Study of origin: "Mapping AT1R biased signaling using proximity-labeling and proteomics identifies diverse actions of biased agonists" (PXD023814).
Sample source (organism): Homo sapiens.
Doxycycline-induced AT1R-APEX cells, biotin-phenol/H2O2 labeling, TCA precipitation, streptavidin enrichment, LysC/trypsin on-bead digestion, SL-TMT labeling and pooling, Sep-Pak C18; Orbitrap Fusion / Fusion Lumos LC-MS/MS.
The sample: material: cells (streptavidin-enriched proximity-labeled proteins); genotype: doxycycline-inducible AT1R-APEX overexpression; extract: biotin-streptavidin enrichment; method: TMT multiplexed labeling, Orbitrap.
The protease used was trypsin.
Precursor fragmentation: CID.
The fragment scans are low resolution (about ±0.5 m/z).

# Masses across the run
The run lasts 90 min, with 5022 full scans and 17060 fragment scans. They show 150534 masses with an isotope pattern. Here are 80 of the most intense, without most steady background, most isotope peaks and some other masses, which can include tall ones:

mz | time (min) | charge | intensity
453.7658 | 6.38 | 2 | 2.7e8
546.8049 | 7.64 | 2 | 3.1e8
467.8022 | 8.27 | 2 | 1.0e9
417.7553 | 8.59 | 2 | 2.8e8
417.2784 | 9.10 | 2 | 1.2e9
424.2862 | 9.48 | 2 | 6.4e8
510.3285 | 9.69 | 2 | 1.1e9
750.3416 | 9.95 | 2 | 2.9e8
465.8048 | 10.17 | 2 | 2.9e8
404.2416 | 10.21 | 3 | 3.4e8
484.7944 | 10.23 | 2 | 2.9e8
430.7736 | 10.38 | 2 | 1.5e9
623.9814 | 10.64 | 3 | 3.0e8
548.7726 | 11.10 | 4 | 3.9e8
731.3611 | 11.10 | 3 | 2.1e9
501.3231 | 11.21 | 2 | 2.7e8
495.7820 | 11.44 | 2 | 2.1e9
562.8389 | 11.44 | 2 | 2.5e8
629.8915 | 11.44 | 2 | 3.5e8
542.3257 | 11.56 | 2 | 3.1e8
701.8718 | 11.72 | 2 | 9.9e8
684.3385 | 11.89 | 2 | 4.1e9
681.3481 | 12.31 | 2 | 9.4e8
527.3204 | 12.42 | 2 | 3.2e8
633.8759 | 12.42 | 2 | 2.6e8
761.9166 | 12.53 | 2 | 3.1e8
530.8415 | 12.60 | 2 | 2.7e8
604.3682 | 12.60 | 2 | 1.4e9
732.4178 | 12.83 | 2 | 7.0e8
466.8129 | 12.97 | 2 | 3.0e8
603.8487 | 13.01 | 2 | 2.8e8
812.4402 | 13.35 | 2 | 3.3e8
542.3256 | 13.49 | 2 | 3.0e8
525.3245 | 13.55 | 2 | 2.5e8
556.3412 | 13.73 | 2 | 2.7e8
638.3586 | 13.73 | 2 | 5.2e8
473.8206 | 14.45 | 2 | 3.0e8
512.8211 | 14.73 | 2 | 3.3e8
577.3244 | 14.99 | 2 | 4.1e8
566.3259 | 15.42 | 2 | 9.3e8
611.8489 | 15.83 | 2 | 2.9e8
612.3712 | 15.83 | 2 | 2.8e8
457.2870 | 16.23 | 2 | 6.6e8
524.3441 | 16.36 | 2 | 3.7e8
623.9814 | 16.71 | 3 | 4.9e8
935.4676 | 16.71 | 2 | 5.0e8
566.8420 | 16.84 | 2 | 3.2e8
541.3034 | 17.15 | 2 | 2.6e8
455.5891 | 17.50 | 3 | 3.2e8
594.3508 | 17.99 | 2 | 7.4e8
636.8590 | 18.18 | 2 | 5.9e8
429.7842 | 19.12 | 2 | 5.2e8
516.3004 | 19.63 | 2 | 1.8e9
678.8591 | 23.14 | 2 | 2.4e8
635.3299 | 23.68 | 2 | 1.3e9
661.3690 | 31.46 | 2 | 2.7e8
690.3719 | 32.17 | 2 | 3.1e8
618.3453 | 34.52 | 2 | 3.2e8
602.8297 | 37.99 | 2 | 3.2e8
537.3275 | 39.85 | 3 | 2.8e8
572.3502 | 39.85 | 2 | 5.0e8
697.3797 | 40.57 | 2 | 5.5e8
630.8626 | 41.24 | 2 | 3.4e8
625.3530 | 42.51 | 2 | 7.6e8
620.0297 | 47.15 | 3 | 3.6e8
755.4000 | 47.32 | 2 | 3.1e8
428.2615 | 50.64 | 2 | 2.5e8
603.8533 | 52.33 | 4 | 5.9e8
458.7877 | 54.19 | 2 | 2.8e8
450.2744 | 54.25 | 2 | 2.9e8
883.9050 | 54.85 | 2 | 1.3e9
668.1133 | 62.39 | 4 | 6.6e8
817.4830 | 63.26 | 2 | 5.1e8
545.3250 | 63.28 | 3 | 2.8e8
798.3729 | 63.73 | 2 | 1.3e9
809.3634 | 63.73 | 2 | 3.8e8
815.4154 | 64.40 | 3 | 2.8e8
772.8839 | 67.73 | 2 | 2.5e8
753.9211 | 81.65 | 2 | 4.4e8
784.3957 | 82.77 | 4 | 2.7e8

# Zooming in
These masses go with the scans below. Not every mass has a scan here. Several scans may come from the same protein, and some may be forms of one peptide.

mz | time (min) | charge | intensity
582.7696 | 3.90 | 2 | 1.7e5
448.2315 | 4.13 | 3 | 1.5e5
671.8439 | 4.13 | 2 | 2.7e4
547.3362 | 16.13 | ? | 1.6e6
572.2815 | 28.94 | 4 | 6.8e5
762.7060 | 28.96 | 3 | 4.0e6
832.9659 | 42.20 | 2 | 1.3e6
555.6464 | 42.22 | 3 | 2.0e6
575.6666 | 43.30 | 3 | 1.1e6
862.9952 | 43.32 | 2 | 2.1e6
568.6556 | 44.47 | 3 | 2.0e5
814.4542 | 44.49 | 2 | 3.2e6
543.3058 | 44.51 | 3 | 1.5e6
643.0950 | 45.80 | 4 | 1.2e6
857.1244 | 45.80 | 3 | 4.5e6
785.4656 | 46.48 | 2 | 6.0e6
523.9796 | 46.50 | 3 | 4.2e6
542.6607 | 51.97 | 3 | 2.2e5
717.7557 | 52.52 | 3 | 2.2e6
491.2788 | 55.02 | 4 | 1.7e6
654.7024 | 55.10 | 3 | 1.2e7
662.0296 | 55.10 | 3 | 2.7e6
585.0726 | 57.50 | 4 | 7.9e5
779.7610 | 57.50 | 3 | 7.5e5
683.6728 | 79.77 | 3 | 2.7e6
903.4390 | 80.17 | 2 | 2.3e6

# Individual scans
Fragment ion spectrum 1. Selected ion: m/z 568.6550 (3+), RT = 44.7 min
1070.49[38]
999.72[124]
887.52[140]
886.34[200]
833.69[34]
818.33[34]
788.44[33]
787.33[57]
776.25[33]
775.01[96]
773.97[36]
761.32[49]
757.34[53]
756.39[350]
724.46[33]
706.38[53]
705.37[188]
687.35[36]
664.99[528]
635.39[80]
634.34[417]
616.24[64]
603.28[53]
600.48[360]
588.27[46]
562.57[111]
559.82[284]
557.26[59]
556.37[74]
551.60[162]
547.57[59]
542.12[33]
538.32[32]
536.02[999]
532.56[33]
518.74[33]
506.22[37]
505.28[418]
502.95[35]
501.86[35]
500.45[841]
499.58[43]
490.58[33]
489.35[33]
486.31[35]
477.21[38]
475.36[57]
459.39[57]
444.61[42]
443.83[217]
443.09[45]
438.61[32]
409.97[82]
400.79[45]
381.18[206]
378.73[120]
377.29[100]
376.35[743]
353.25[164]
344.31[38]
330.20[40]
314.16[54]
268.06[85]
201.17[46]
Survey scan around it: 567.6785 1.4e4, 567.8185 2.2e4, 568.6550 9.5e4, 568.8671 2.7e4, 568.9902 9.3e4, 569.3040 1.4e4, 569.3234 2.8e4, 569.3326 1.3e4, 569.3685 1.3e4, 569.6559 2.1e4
Likeliest peptide: (tmt)-EEDIAVLAEEK(tmt)
Probability: 99%
Also possible: none
Source protein: WD repeat-containing protein 48 (WDR48, Q8TAF3)
Peak identities: y1+ (376.35), y2+ (505.28), y3+ (634.34), y4+ (705.37), y4++ (353.25), y5+ (818.33), y5++ (409.97), y6++ (459.39), y8++ (551.60), b3+ (603.28), b5+ (787.33), b6+ (886.34), b6++ (443.83), b7+ (999.72), b7++ (500.45), b8+ (1070.49), b8++ (536.02), b9++ (600.48), b10++ (664.99), y3-H2O+ (616.24), y4-H2O+ (687.35), y1+ 13C (377.29), y2+ 13C (506.22), y3+ 13C (635.39), y4+ 13C (706.38), b5+ 13C (788.44), b6+ 13C (887.52)

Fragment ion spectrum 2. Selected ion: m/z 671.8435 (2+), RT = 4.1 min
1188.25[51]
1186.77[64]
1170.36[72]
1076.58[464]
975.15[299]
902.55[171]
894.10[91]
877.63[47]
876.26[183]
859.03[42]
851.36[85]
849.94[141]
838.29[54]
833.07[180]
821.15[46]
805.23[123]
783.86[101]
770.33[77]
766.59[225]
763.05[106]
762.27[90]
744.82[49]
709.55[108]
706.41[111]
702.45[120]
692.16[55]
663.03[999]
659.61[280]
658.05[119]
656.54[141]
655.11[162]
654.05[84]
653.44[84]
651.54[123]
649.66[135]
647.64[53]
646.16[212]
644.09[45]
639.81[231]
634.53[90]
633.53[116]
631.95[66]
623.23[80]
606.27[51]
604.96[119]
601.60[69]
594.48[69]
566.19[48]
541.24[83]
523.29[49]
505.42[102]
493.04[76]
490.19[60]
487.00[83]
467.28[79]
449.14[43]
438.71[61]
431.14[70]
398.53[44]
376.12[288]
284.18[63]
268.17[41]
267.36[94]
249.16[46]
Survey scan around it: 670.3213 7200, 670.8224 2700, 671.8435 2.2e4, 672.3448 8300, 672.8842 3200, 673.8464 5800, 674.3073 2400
Likeliest peptide: HETVNQEEK(tmt)
Probability: 99%
Also possible: none
Source protein: Ephrin-B1 (EFNB1, P98172)
Peak identities: y1+ (376.12), y2+ (505.42), y4+ (762.27), y5+ (876.26), y5++ (438.71), y7+ (1076.58), b4+ (467.28), b7+ (838.29), b2-H2O+ (249.16), b4-H2O+ (449.14), b6-NH3+ (692.16), b7-NH3+ (821.15), p-H2O++ (663.03)

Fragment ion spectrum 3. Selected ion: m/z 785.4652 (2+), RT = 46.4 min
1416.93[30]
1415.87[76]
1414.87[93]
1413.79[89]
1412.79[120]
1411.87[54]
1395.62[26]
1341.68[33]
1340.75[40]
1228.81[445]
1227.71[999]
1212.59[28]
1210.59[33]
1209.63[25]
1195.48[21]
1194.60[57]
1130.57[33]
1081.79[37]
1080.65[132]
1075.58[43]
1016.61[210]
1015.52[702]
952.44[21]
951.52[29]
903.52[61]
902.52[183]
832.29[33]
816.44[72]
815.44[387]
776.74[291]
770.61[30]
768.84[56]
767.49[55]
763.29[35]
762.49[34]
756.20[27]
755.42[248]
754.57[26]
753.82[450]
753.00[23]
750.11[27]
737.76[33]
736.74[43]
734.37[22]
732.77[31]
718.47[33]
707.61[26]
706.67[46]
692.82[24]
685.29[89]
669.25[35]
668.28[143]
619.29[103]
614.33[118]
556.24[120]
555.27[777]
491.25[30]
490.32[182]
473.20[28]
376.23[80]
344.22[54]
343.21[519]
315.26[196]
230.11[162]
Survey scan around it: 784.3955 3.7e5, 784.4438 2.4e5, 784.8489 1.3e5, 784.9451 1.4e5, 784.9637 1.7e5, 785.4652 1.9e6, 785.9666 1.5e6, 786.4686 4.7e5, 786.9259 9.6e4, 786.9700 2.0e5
Likeliest peptide: (tmt)-LPDLSPVENK(tmt)
Probability: 99%
Also possible: none
Source protein: Protein PRRC2C (PRRC2C, Q9Y520)
Peak identities: y1+ (376.23), y2+ (490.32), y3+ (619.29), y4+ (718.47), y5+ (815.44), y6+ (902.52), y7+ (1015.52), y8+ (1130.57), y9+ (1227.71), y9++ (614.33), b1+ (343.21), b3+ (555.27), b4+ (668.28), b5+ (755.42), b7+ (951.52), b8+ (1080.65), b9+ (1194.60), y2-NH3+ (473.20), y9-H2O+ (1209.63), y9-NH3+ (1210.59), a1+ (315.26), p-H2O++ (776.74), y2+ 13C (491.25), b3+ 13C (556.24), b4+ 13C (669.25), y5+ 13C (816.44), y6+ 13C (903.52), b7+ 13C (952.44), y7+ 13C (1016.61), b8+ 13C (1081.79), b9+ 13C (1195.48), y9+ 13C (1228.81)

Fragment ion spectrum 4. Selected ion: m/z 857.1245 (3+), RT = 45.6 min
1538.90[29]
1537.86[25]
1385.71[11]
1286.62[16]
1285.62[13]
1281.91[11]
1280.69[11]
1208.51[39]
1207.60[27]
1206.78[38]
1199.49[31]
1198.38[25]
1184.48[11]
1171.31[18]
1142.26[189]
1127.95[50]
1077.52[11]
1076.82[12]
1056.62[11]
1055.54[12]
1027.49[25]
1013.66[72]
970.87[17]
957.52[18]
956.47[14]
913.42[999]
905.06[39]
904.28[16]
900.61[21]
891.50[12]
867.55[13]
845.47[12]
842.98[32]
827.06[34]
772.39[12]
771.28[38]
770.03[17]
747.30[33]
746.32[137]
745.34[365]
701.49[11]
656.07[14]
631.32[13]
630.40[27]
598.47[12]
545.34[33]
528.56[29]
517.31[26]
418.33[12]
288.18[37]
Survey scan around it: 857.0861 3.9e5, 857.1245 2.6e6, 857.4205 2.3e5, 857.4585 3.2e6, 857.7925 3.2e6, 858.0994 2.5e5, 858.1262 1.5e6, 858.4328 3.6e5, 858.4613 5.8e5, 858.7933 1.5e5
Likeliest peptide: (tmt)-STVLDPNVLVTC(cam)NRPEQEIR
Probability: 99%
Also possible: none
Source protein: Ephrin-B1 (EFNB1, P98172)
Peak identities: y2+ (288.18), y4+ (545.34), y6+ (771.28), y15++ (913.42), b3+ (517.31), b4+ (630.40), b5+ (745.34), b7+ (956.47), b8+ (1055.54), b19++ (1198.38), b4+ 13C (631.32), b5+ 13C (746.32), y6+ 13C (772.39)

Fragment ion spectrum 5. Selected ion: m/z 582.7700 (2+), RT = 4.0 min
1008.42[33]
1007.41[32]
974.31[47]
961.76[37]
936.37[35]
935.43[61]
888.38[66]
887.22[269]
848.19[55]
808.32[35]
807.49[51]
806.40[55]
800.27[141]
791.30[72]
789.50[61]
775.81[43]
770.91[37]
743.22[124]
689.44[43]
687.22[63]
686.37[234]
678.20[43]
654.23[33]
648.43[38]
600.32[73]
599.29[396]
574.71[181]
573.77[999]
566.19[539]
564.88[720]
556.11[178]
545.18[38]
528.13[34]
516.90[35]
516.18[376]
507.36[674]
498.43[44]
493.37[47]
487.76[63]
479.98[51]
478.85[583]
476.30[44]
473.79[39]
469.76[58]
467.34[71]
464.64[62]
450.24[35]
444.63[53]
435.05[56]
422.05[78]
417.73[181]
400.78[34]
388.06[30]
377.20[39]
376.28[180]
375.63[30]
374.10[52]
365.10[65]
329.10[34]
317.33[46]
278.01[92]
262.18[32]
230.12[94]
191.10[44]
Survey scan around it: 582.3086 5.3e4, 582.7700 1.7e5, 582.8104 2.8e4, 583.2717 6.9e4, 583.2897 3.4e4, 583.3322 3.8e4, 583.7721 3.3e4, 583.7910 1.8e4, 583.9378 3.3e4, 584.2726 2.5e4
Likeliest peptide: (tmt)-SGPGASGGSSGD
Probability: 99%
Also possible: none
Source protein: Ephrin-B1 (EFNB1, P98172)
Peak identities: y2+ (191.10), y3+ (278.01), y4+ (365.10), y5+ (422.05), y6+ (478.85), y7+ (566.19), y10+ (791.30), y11+ (848.19), b2+ (374.10), b4+ (528.13), b5+ (599.29), b6+ (686.37), b7+ (743.22), b8+ (800.27), b9+ (887.22), b10+ (974.31), p-H2O++ (573.77), y6+ 13C (479.98), b5+ 13C (600.32), b6+ 13C (687.22), b9+ 13C (888.38)

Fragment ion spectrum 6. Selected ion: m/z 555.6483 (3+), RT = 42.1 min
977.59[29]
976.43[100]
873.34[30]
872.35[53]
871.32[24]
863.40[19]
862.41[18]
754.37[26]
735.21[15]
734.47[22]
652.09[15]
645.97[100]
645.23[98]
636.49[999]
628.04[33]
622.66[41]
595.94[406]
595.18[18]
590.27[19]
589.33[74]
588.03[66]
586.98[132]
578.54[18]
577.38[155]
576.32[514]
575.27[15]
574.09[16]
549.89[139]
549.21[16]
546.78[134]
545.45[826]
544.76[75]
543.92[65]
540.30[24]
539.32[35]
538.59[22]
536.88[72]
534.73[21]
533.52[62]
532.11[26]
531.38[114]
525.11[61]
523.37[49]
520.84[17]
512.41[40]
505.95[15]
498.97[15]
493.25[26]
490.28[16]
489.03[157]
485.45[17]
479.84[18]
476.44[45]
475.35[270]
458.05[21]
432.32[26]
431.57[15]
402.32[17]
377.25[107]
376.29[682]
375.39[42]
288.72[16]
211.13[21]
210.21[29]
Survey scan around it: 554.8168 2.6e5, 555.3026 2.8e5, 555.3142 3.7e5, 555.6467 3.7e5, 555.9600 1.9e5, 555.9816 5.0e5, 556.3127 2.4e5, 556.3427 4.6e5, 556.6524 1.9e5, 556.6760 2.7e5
Likeliest peptide: (tmt)-DPFSGENITVK(tmt)
Probability: 98%
Also possible: none
Source protein: Protein FAM135A (FAM135A, Q9P2D6)
Peak identities: y1+ (376.29), y2+ (475.35), y3+ (576.32), b3+ (589.33), b6+ (862.41), b7+ (976.43), b7++ (489.03), b8++ (545.45), b9++ (595.94), b10++ (645.23), b9-H2O++ (586.98), b10-H2O++ (636.49), p-H2O+++ (549.89), y1+ 13C (377.25), y2+ 13C (476.44), y3+ 13C (577.38), b3+ 13C (590.27), b7+ 13C (977.59)

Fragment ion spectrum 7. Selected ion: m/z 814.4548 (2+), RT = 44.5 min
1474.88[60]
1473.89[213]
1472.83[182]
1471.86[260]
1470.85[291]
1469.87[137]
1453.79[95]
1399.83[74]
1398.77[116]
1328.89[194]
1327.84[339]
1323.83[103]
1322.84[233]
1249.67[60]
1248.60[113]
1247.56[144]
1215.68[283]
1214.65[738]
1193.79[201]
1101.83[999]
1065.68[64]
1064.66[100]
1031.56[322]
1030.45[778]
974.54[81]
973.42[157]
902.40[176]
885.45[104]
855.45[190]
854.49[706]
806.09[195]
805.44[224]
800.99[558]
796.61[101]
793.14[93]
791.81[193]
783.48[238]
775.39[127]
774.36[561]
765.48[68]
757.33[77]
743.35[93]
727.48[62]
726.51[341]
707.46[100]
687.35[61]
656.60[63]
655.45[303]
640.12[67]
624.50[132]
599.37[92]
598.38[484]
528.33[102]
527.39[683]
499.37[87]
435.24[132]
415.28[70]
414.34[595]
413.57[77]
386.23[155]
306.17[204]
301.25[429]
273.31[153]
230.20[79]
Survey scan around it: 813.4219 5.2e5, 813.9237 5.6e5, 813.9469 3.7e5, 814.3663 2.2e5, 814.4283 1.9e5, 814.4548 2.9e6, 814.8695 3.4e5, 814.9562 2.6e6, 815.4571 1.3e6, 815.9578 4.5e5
Likeliest peptide: (tmt)-AILAGAQPIEEMR
Probability: 99%
Also possible: none
Source protein: Cytoskeleton-associated protein 2 (CKAP2, Q8WWK9)
Peak identities: y2+ (306.17), y3+ (435.24), y6+ (774.36), y7+ (902.40), y8+ (973.42), y9+ (1030.45), y11+ (1214.65), y12+ (1327.84), b1+ (301.25), b2+ (414.34), b3+ (527.39), b4+ (598.38), b5+ (655.45), b6+ (726.51), b7+ (854.49), b9+ (1064.66), b10+ (1193.79), b11+ (1322.84), b12+ (1453.79), y6-NH3+ (757.33), y7-NH3+ (885.45), a1+ (273.31), a2+ (386.23), a3+ (499.37), p-H2O++ (805.44), b2+ 13C (415.28), b3+ 13C (528.33), b4+ 13C (599.37), b5+ 13C (656.60), b6+ 13C (727.48), y6+ 13C (775.39), b7+ 13C (855.45), y8+ 13C (974.54), y9+ 13C (1031.56), b9+ 13C (1065.68), y11+ 13C (1215.68), b11+ 13C (1323.83), y12+ 13C (1328.89)

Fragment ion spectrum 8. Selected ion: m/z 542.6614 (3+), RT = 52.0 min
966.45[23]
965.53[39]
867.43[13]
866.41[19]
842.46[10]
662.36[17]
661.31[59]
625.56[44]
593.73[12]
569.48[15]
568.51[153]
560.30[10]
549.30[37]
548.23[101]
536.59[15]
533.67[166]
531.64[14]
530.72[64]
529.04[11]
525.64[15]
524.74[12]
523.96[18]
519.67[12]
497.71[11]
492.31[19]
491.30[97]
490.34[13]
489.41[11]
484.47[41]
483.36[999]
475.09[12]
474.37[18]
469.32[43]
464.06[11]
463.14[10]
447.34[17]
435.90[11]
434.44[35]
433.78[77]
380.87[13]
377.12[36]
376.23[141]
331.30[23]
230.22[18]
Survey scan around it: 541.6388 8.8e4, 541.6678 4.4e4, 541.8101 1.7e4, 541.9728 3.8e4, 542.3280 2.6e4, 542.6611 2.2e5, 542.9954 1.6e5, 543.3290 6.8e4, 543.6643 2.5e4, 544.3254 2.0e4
Likeliest peptide: (tmt)-FLGNVETFIK(tmt)
Probability: 95%
Also possible: none
Source protein: Elongator complex protein 1 (ELP1, O95163)
Peak identities: y1+ (376.23), y5++ (433.78), y6+ (965.53), y6++ (483.36), b4+ (661.31), b4++ (331.30), b4+ 13C (662.36), y6+ 13C (966.45)

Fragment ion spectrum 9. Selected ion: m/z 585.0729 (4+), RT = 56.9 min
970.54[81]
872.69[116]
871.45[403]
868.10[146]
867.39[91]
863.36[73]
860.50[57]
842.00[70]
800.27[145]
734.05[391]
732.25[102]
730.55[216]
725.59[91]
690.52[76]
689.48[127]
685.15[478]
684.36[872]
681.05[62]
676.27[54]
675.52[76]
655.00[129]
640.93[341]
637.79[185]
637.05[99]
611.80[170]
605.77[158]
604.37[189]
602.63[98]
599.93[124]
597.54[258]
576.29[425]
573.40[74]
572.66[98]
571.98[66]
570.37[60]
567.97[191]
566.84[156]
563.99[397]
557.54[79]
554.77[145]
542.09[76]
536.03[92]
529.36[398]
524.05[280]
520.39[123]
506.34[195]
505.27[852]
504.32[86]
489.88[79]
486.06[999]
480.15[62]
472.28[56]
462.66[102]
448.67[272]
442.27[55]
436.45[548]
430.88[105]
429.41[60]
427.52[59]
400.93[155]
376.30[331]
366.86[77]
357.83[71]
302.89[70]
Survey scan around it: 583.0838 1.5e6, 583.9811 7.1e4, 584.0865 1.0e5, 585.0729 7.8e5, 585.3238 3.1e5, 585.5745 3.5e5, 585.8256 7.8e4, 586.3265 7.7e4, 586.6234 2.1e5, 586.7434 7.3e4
Likeliest peptide: (tmt)-VLDQDAVSSFSVQQVEK(tmt)
Probability: 99%
Also possible: none
Source protein: PH and SEC7 domain-containing protein 3 (PSD3, Q9NYI0)
Peak identities: y1+ (376.30), y2+ (505.27), y3+ (604.37), y4++ (366.86), y5+ (860.50), y5++ (430.88), y8++ (597.54), y9++ (640.93), y10++ (684.36), y11++ (734.05), b2+ (442.27), b5+ (800.27), b6+ (871.45), b7+ (970.54), b14++ (867.39), b8-H2O++ (520.39), b9-H2O++ (563.99), b12-H2O++ (730.55), a3+ or b8++ (529.36), y2+ 13C (506.34)

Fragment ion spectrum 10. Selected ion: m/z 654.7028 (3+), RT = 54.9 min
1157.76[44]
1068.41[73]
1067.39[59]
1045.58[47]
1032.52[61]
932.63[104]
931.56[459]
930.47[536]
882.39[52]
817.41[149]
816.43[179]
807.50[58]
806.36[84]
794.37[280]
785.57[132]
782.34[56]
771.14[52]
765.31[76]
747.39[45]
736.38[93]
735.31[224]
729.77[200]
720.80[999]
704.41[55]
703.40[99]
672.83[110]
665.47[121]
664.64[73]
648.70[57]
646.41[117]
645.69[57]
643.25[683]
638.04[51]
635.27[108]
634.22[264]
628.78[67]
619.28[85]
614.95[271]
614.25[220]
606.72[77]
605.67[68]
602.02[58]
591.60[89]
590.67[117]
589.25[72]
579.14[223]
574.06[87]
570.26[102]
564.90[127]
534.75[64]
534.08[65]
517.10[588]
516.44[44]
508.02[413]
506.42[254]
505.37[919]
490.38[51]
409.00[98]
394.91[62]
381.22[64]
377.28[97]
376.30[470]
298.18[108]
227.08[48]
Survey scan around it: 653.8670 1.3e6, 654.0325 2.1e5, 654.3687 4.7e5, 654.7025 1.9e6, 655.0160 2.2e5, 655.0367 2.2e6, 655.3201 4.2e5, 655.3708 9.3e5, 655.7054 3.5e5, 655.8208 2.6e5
Likeliest peptide: (tmt)-IFVGGLNPEATEEK(tmt)
Probability: 99%
Also possible: none
Source protein: Isoform 2 of Heterogeneous nuclear ribonucleoprotein A/B (HNRNPAB, Q99729-2) (or a close relative)
Peak identities: y1+ (376.30), y2+ (505.37), y3+ (634.22), y4+ (735.31), y5+ (806.36), y7+ (1032.52), y7++ (517.10), y8++ (574.06), b2+ (490.38), b3+ (589.25), b4+ (646.41), b5+ (703.40), b6+ (816.43), b7+ (930.47), b9++ (579.14), b10++ (614.25), b12++ (729.77), b13++ (794.37), y8-H2O++ (564.90), p-H2O+++ (648.70), y1+ 13C (377.28), y2+ 13C (506.42), y3+ 13C (635.27), b5+ 13C (704.41), y4+ 13C (736.38)

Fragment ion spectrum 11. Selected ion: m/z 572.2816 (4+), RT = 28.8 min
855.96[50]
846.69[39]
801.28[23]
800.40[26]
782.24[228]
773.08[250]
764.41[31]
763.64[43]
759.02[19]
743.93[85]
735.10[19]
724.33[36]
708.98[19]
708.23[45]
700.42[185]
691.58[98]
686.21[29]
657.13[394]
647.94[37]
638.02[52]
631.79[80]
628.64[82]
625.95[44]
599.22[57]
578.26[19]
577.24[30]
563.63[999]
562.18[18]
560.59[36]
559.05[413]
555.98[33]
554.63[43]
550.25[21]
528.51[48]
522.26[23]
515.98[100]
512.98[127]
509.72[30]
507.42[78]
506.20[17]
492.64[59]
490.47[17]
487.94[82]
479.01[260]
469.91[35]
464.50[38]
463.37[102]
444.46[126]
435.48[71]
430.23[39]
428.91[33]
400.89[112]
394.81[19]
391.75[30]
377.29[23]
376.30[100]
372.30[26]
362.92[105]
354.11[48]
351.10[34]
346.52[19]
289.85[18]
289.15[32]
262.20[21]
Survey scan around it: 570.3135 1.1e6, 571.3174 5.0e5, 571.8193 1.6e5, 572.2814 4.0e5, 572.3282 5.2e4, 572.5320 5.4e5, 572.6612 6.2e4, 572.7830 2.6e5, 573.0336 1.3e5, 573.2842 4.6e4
Likeliest peptide: (tmt)-SGPGASGGSSGDPDGFFNSK(tmt)
Probability: 99%
Also possible: none
Source protein: Ephrin-B1 (EFNB1, P98172)
Peak identities: y1+ (376.30), y2+ (463.37), y3+ (577.24), y4+ (724.33), y4++ (362.92), y9++ (628.64), y10++ (657.13), y11++ (700.42), y12++ (743.93), b5+ (599.22), b8+ (800.40), b8++ (400.89), b9++ (444.46), b10++ (487.94), y11-H2O++ (691.58), b10-H2O++ (479.01), b16++ or b8-H2O+ (782.24), y1+ 13C (377.29), y2+ 13C (464.50)

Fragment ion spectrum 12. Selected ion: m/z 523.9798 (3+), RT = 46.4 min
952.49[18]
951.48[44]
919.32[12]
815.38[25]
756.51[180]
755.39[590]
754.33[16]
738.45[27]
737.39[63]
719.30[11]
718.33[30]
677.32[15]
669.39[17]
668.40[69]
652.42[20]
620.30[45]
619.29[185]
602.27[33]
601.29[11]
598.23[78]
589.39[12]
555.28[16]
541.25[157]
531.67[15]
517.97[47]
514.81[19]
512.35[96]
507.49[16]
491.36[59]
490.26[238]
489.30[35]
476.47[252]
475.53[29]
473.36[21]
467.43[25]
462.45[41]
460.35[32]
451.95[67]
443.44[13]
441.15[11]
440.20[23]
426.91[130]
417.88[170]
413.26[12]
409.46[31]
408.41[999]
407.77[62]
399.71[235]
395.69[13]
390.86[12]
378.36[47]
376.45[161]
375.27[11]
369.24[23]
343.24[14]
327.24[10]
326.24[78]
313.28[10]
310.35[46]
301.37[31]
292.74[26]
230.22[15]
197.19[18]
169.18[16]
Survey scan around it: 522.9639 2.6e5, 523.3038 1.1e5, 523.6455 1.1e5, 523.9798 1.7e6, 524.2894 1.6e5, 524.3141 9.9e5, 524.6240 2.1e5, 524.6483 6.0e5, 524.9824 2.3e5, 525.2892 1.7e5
Same neutral mass as scan 3, in a different charge state and at about the same time. Shared peaks include that scan's b4+, b5+, b7+, y2+, y3+, y4+ and y5+.
Likeliest peptide: (tmt)-LPDLSPVENK(tmt)
Probability: 99%
Also possible: none
Source protein: Protein PRRC2C (PRRC2C, Q9Y520)
Peak identities: y2+ (490.26), y3+ (619.29), y4+ (718.33), y5+ (815.38), y5++ (408.41), y6++ (451.95), b2+ (440.20), b4+ (668.40), b5+ (755.39), b5++ (378.36), b6++ (426.91), b7+ (951.48), b7++ (476.47), b8++ (541.25), y3-NH3+ (602.27), b5-H2O+ (737.39), b5-H2O++ (369.24), b6-H2O++ (417.88), b7-H2O++ (467.43), y5-NH3++ or y5-H2O++ (399.71), y2+ 13C (491.36), y3+ 13C (620.30), b4+ 13C (669.39), y4+ 13C (719.30), b5-H2O+ 13C (738.45), b5+ 13C (756.51), b7+ 13C (952.49)

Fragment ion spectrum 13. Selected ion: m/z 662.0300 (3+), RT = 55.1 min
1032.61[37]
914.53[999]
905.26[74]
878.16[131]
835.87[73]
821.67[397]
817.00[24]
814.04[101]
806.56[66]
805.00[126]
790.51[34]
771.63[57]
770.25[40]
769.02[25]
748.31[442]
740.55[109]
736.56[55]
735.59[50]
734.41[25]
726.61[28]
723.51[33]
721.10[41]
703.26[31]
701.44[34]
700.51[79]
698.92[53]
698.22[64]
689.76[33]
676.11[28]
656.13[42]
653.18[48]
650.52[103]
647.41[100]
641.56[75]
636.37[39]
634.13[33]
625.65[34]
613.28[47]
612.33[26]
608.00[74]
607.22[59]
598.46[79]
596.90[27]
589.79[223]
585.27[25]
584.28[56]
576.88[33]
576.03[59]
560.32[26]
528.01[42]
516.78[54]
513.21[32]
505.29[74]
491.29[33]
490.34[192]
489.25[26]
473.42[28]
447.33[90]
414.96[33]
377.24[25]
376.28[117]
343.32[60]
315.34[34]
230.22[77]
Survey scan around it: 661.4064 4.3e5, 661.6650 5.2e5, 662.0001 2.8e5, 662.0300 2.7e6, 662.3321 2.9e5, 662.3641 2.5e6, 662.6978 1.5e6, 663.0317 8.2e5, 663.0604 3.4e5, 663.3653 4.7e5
Against scan 10, the neutral mass is about 21.98 Da heavier. Shared peaks include that scan's b2+, y1+, y4+ and y5+. Shifted by that mass, divided by the ion's charge: that scan's b9++ to 589.79, b12++ to 740.55, b13++ to 805.00, y7++ to 528.01.
Likeliest peptide: (tmt)-IFVGGLNPEATEEK(tmt) with a sodium ion in place of a proton (+21.982 Da) (unlocalised)
Probability: 90%
Also possible: none
Source protein: Isoform 2 of Heterogeneous nuclear ribonucleoprotein A/B (HNRNPAB, Q99729-2) (or a close relative)
Peak identities: y1+ (376.28), y4+ (735.59), y5+ (806.56), y7++ (528.01), y9++ (641.56), y12++ (748.31), y13++ (821.67), b1+ (343.32), b2+ (490.34), b9++ (589.79), b12++ (740.55), b13++ (805.00), a1+ (315.34), y1+ 13C (377.24), b2+ 13C (491.29)

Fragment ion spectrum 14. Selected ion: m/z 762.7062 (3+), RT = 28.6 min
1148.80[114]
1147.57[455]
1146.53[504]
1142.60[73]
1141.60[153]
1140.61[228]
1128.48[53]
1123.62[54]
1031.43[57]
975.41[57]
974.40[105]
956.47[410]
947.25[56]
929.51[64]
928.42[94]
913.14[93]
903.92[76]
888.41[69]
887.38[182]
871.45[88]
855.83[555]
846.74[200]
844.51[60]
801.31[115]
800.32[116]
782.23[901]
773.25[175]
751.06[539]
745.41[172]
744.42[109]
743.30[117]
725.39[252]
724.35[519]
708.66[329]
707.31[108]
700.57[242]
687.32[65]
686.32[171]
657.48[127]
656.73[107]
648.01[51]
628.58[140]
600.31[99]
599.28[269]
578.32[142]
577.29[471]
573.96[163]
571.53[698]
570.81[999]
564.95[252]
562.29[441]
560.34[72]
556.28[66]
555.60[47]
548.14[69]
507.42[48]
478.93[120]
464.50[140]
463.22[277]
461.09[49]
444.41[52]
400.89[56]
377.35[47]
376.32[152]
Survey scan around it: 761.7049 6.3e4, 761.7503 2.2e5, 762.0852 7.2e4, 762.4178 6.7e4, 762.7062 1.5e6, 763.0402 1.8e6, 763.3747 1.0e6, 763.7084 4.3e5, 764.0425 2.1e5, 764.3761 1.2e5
Same neutral mass as scan 11, at another charge and at about the same time. Shared peaks include scan 11's b5+, b8+, y1+, y2+, y3+, y4+, y10++ and y11++.
Likeliest peptide: (tmt)-SGPGASGGSSGDPDGFFNSK(tmt)
Probability: 99%
Also possible: none
Source protein: Ephrin-B1 (EFNB1, P98172)
Peak identities: y1+ (376.32), y2+ (463.22), y3+ (577.29), y4+ (724.35), y5+ (871.45), y6+ (928.42), y8+ (1140.61), y8++ (570.81), y10++ (656.73), y11++ (700.57), y15++ (844.51), b5+ (599.28), b6+ (686.32), b7+ (743.30), b8+ (800.32), b9+ (887.38), b10+ (974.40), b11+ (1031.43), b12+ (1146.53), b12++ (573.96), b15++ (708.66), b16++ (782.23), b17++ (855.83), y3-NH3+ (560.34), y4-NH3+ (707.31), b10-H2O++ (478.93), b12-H2O+ (1128.48), b12-H2O++ (564.95), y1+ 13C (377.35), y3+ 13C (578.32), b5+ 13C (600.31), b6+ 13C (687.32), y4+ 13C (725.39), b9+ 13C (888.41), y6+ 13C (929.51), b10+ 13C (975.41), y8+ 13C (1141.60), b12+ 13C (1147.57)

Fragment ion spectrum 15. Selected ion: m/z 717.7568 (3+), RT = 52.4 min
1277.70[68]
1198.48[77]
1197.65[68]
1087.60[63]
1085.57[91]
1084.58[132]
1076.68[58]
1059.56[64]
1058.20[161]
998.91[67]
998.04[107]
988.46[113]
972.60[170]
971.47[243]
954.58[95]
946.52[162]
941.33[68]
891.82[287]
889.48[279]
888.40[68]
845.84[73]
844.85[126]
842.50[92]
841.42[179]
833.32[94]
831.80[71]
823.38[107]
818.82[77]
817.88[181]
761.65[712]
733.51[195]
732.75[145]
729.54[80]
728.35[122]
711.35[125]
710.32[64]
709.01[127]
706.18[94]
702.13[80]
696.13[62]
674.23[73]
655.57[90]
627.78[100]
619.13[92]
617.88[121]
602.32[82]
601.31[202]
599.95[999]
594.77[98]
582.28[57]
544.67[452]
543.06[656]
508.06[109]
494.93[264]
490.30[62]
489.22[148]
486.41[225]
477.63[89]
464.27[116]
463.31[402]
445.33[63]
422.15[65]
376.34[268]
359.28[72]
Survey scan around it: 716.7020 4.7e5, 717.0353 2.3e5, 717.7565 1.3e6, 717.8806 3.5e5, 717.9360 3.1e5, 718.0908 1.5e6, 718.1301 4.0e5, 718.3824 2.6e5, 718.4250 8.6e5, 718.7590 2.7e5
Likeliest peptide: (tmt)-QQLDEQILLLQHSK(tmt)
Probability: 99%
Also possible: none
Source protein: PALM2-AKAP2 fusion protein (PALM2AKAP2, Q9Y2D5)
Peak identities: y1+ (376.34), y2+ (463.31), y4+ (728.35), y5+ (841.42), y6+ (954.58), b6+ (971.47), b7+ (1084.58), b7++ (543.06), b8+ (1197.65), b12++ (844.85), y1-NH3+ (359.28), y2-H2O+ (445.33), b2+ or b6++ (486.41), y2+ 13C (464.27), y5+ 13C (842.50), b6+ 13C (972.60), b7+ 13C (1085.57)

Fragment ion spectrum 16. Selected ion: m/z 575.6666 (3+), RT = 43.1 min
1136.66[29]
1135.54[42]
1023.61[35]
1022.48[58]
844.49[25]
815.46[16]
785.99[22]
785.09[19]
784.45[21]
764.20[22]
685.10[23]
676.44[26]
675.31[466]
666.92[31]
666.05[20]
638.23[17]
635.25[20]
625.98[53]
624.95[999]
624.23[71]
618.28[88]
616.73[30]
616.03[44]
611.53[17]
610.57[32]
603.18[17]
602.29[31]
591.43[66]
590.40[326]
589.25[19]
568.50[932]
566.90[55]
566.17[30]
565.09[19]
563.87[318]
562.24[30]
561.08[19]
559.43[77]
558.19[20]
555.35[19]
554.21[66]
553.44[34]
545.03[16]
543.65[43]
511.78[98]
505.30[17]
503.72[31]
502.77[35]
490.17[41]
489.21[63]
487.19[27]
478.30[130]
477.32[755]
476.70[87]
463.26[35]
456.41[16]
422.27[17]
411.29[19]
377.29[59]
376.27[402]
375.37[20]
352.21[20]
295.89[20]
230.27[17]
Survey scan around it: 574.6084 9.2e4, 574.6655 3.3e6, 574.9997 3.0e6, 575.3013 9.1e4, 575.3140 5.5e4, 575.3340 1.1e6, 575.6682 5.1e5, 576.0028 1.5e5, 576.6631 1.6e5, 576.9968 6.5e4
Likeliest peptide: (tmt)-EYLEGSNLITK(tmt)
Probability: 99%
Also possible: none
Source protein: SLIT-ROBO Rho GTPase-activating protein 1 (SRGAP1, Q7Z6B7)
Peak identities: y1+ (376.27), y2+ (477.32), y3+ (590.40), y4++ (352.21), y9++ (602.29), b3+ (635.25), b7+ (1022.48), b7++ (511.78), b8+ (1135.54), b8++ (568.50), b9++ (624.95), b10++ (675.31), b3-NH3+ (618.28), b7-H2O++ (502.77), b8-H2O++ (559.43), y1+ 13C (377.29), y2+ 13C (478.30), y3+ 13C (591.43), b7+ 13C (1023.61), b8+ 13C (1136.66)

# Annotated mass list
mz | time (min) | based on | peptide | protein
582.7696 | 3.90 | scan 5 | (tmt)-SGPGASGGSSGD | EFNB1
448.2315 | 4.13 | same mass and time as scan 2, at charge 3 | HETVNQEEK(tmt) | EFNB1
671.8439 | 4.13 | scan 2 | HETVNQEEK(tmt) | EFNB1
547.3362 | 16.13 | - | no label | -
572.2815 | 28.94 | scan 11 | (tmt)-SGPGASGGSSGDPDGFFNSK(tmt) | EFNB1
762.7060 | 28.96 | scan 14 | (tmt)-SGPGASGGSSGDPDGFFNSK(tmt) | EFNB1
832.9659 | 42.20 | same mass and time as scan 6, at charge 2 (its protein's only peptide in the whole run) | (tmt)-DPFSGENITVK(tmt) | FAM135A (rests on one peptide)
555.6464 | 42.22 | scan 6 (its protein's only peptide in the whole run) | (tmt)-DPFSGENITVK(tmt) | FAM135A (rests on one peptide)
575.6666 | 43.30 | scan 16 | (tmt)-EYLEGSNLITK(tmt) | SRGAP1
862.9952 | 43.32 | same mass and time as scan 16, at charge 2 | (tmt)-EYLEGSNLITK(tmt) | SRGAP1
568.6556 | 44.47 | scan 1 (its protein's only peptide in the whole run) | (tmt)-EEDIAVLAEEK(tmt) | WDR48 (rests on one peptide)
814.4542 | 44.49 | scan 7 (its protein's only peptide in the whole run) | (tmt)-AILAGAQPIEEMR | CKAP2 (rests on one peptide)
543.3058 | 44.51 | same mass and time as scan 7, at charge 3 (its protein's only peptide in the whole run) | (tmt)-AILAGAQPIEEMR | CKAP2 (rests on one peptide)
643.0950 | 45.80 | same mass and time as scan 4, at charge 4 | (tmt)-STVLDPNVLVTC(cam)NRPEQEIR | EFNB1
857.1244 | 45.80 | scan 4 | (tmt)-STVLDPNVLVTC(cam)NRPEQEIR | EFNB1
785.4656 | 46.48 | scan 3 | (tmt)-LPDLSPVENK(tmt) | PRRC2C
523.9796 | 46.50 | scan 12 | (tmt)-LPDLSPVENK(tmt) | PRRC2C
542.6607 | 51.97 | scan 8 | (tmt)-FLGNVETFIK(tmt) | ELP1
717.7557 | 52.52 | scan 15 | (tmt)-QQLDEQILLLQHSK(tmt) | PALM2AKAP2
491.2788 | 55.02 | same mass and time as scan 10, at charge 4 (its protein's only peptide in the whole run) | (tmt)-IFVGGLNPEATEEK(tmt) | HNRNPAB (or a close relative) (rests on one peptide)
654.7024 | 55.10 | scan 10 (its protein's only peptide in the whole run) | (tmt)-IFVGGLNPEATEEK(tmt) | HNRNPAB (or a close relative) (rests on one peptide)
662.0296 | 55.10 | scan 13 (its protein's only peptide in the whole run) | (tmt)-IFVGGLNPEATEEK(tmt), carrying a sodium ion in place of a proton (+21.982 Da) at an undetermined site | HNRNPAB (or a close relative) (rests on one peptide)
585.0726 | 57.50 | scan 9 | (tmt)-VLDQDAVSSFSVQQVEK(tmt) | PSD3
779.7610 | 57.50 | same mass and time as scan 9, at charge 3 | (tmt)-VLDQDAVSSFSVQQVEK(tmt) | PSD3
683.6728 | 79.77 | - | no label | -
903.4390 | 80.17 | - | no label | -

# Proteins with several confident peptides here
- Scans 2, 4, 5, 11 and 14: 4 peptides of Ephrin-B1 (EFNB1, P98172). These scans cover residues 90-109 and 209-237 of its 346 residues.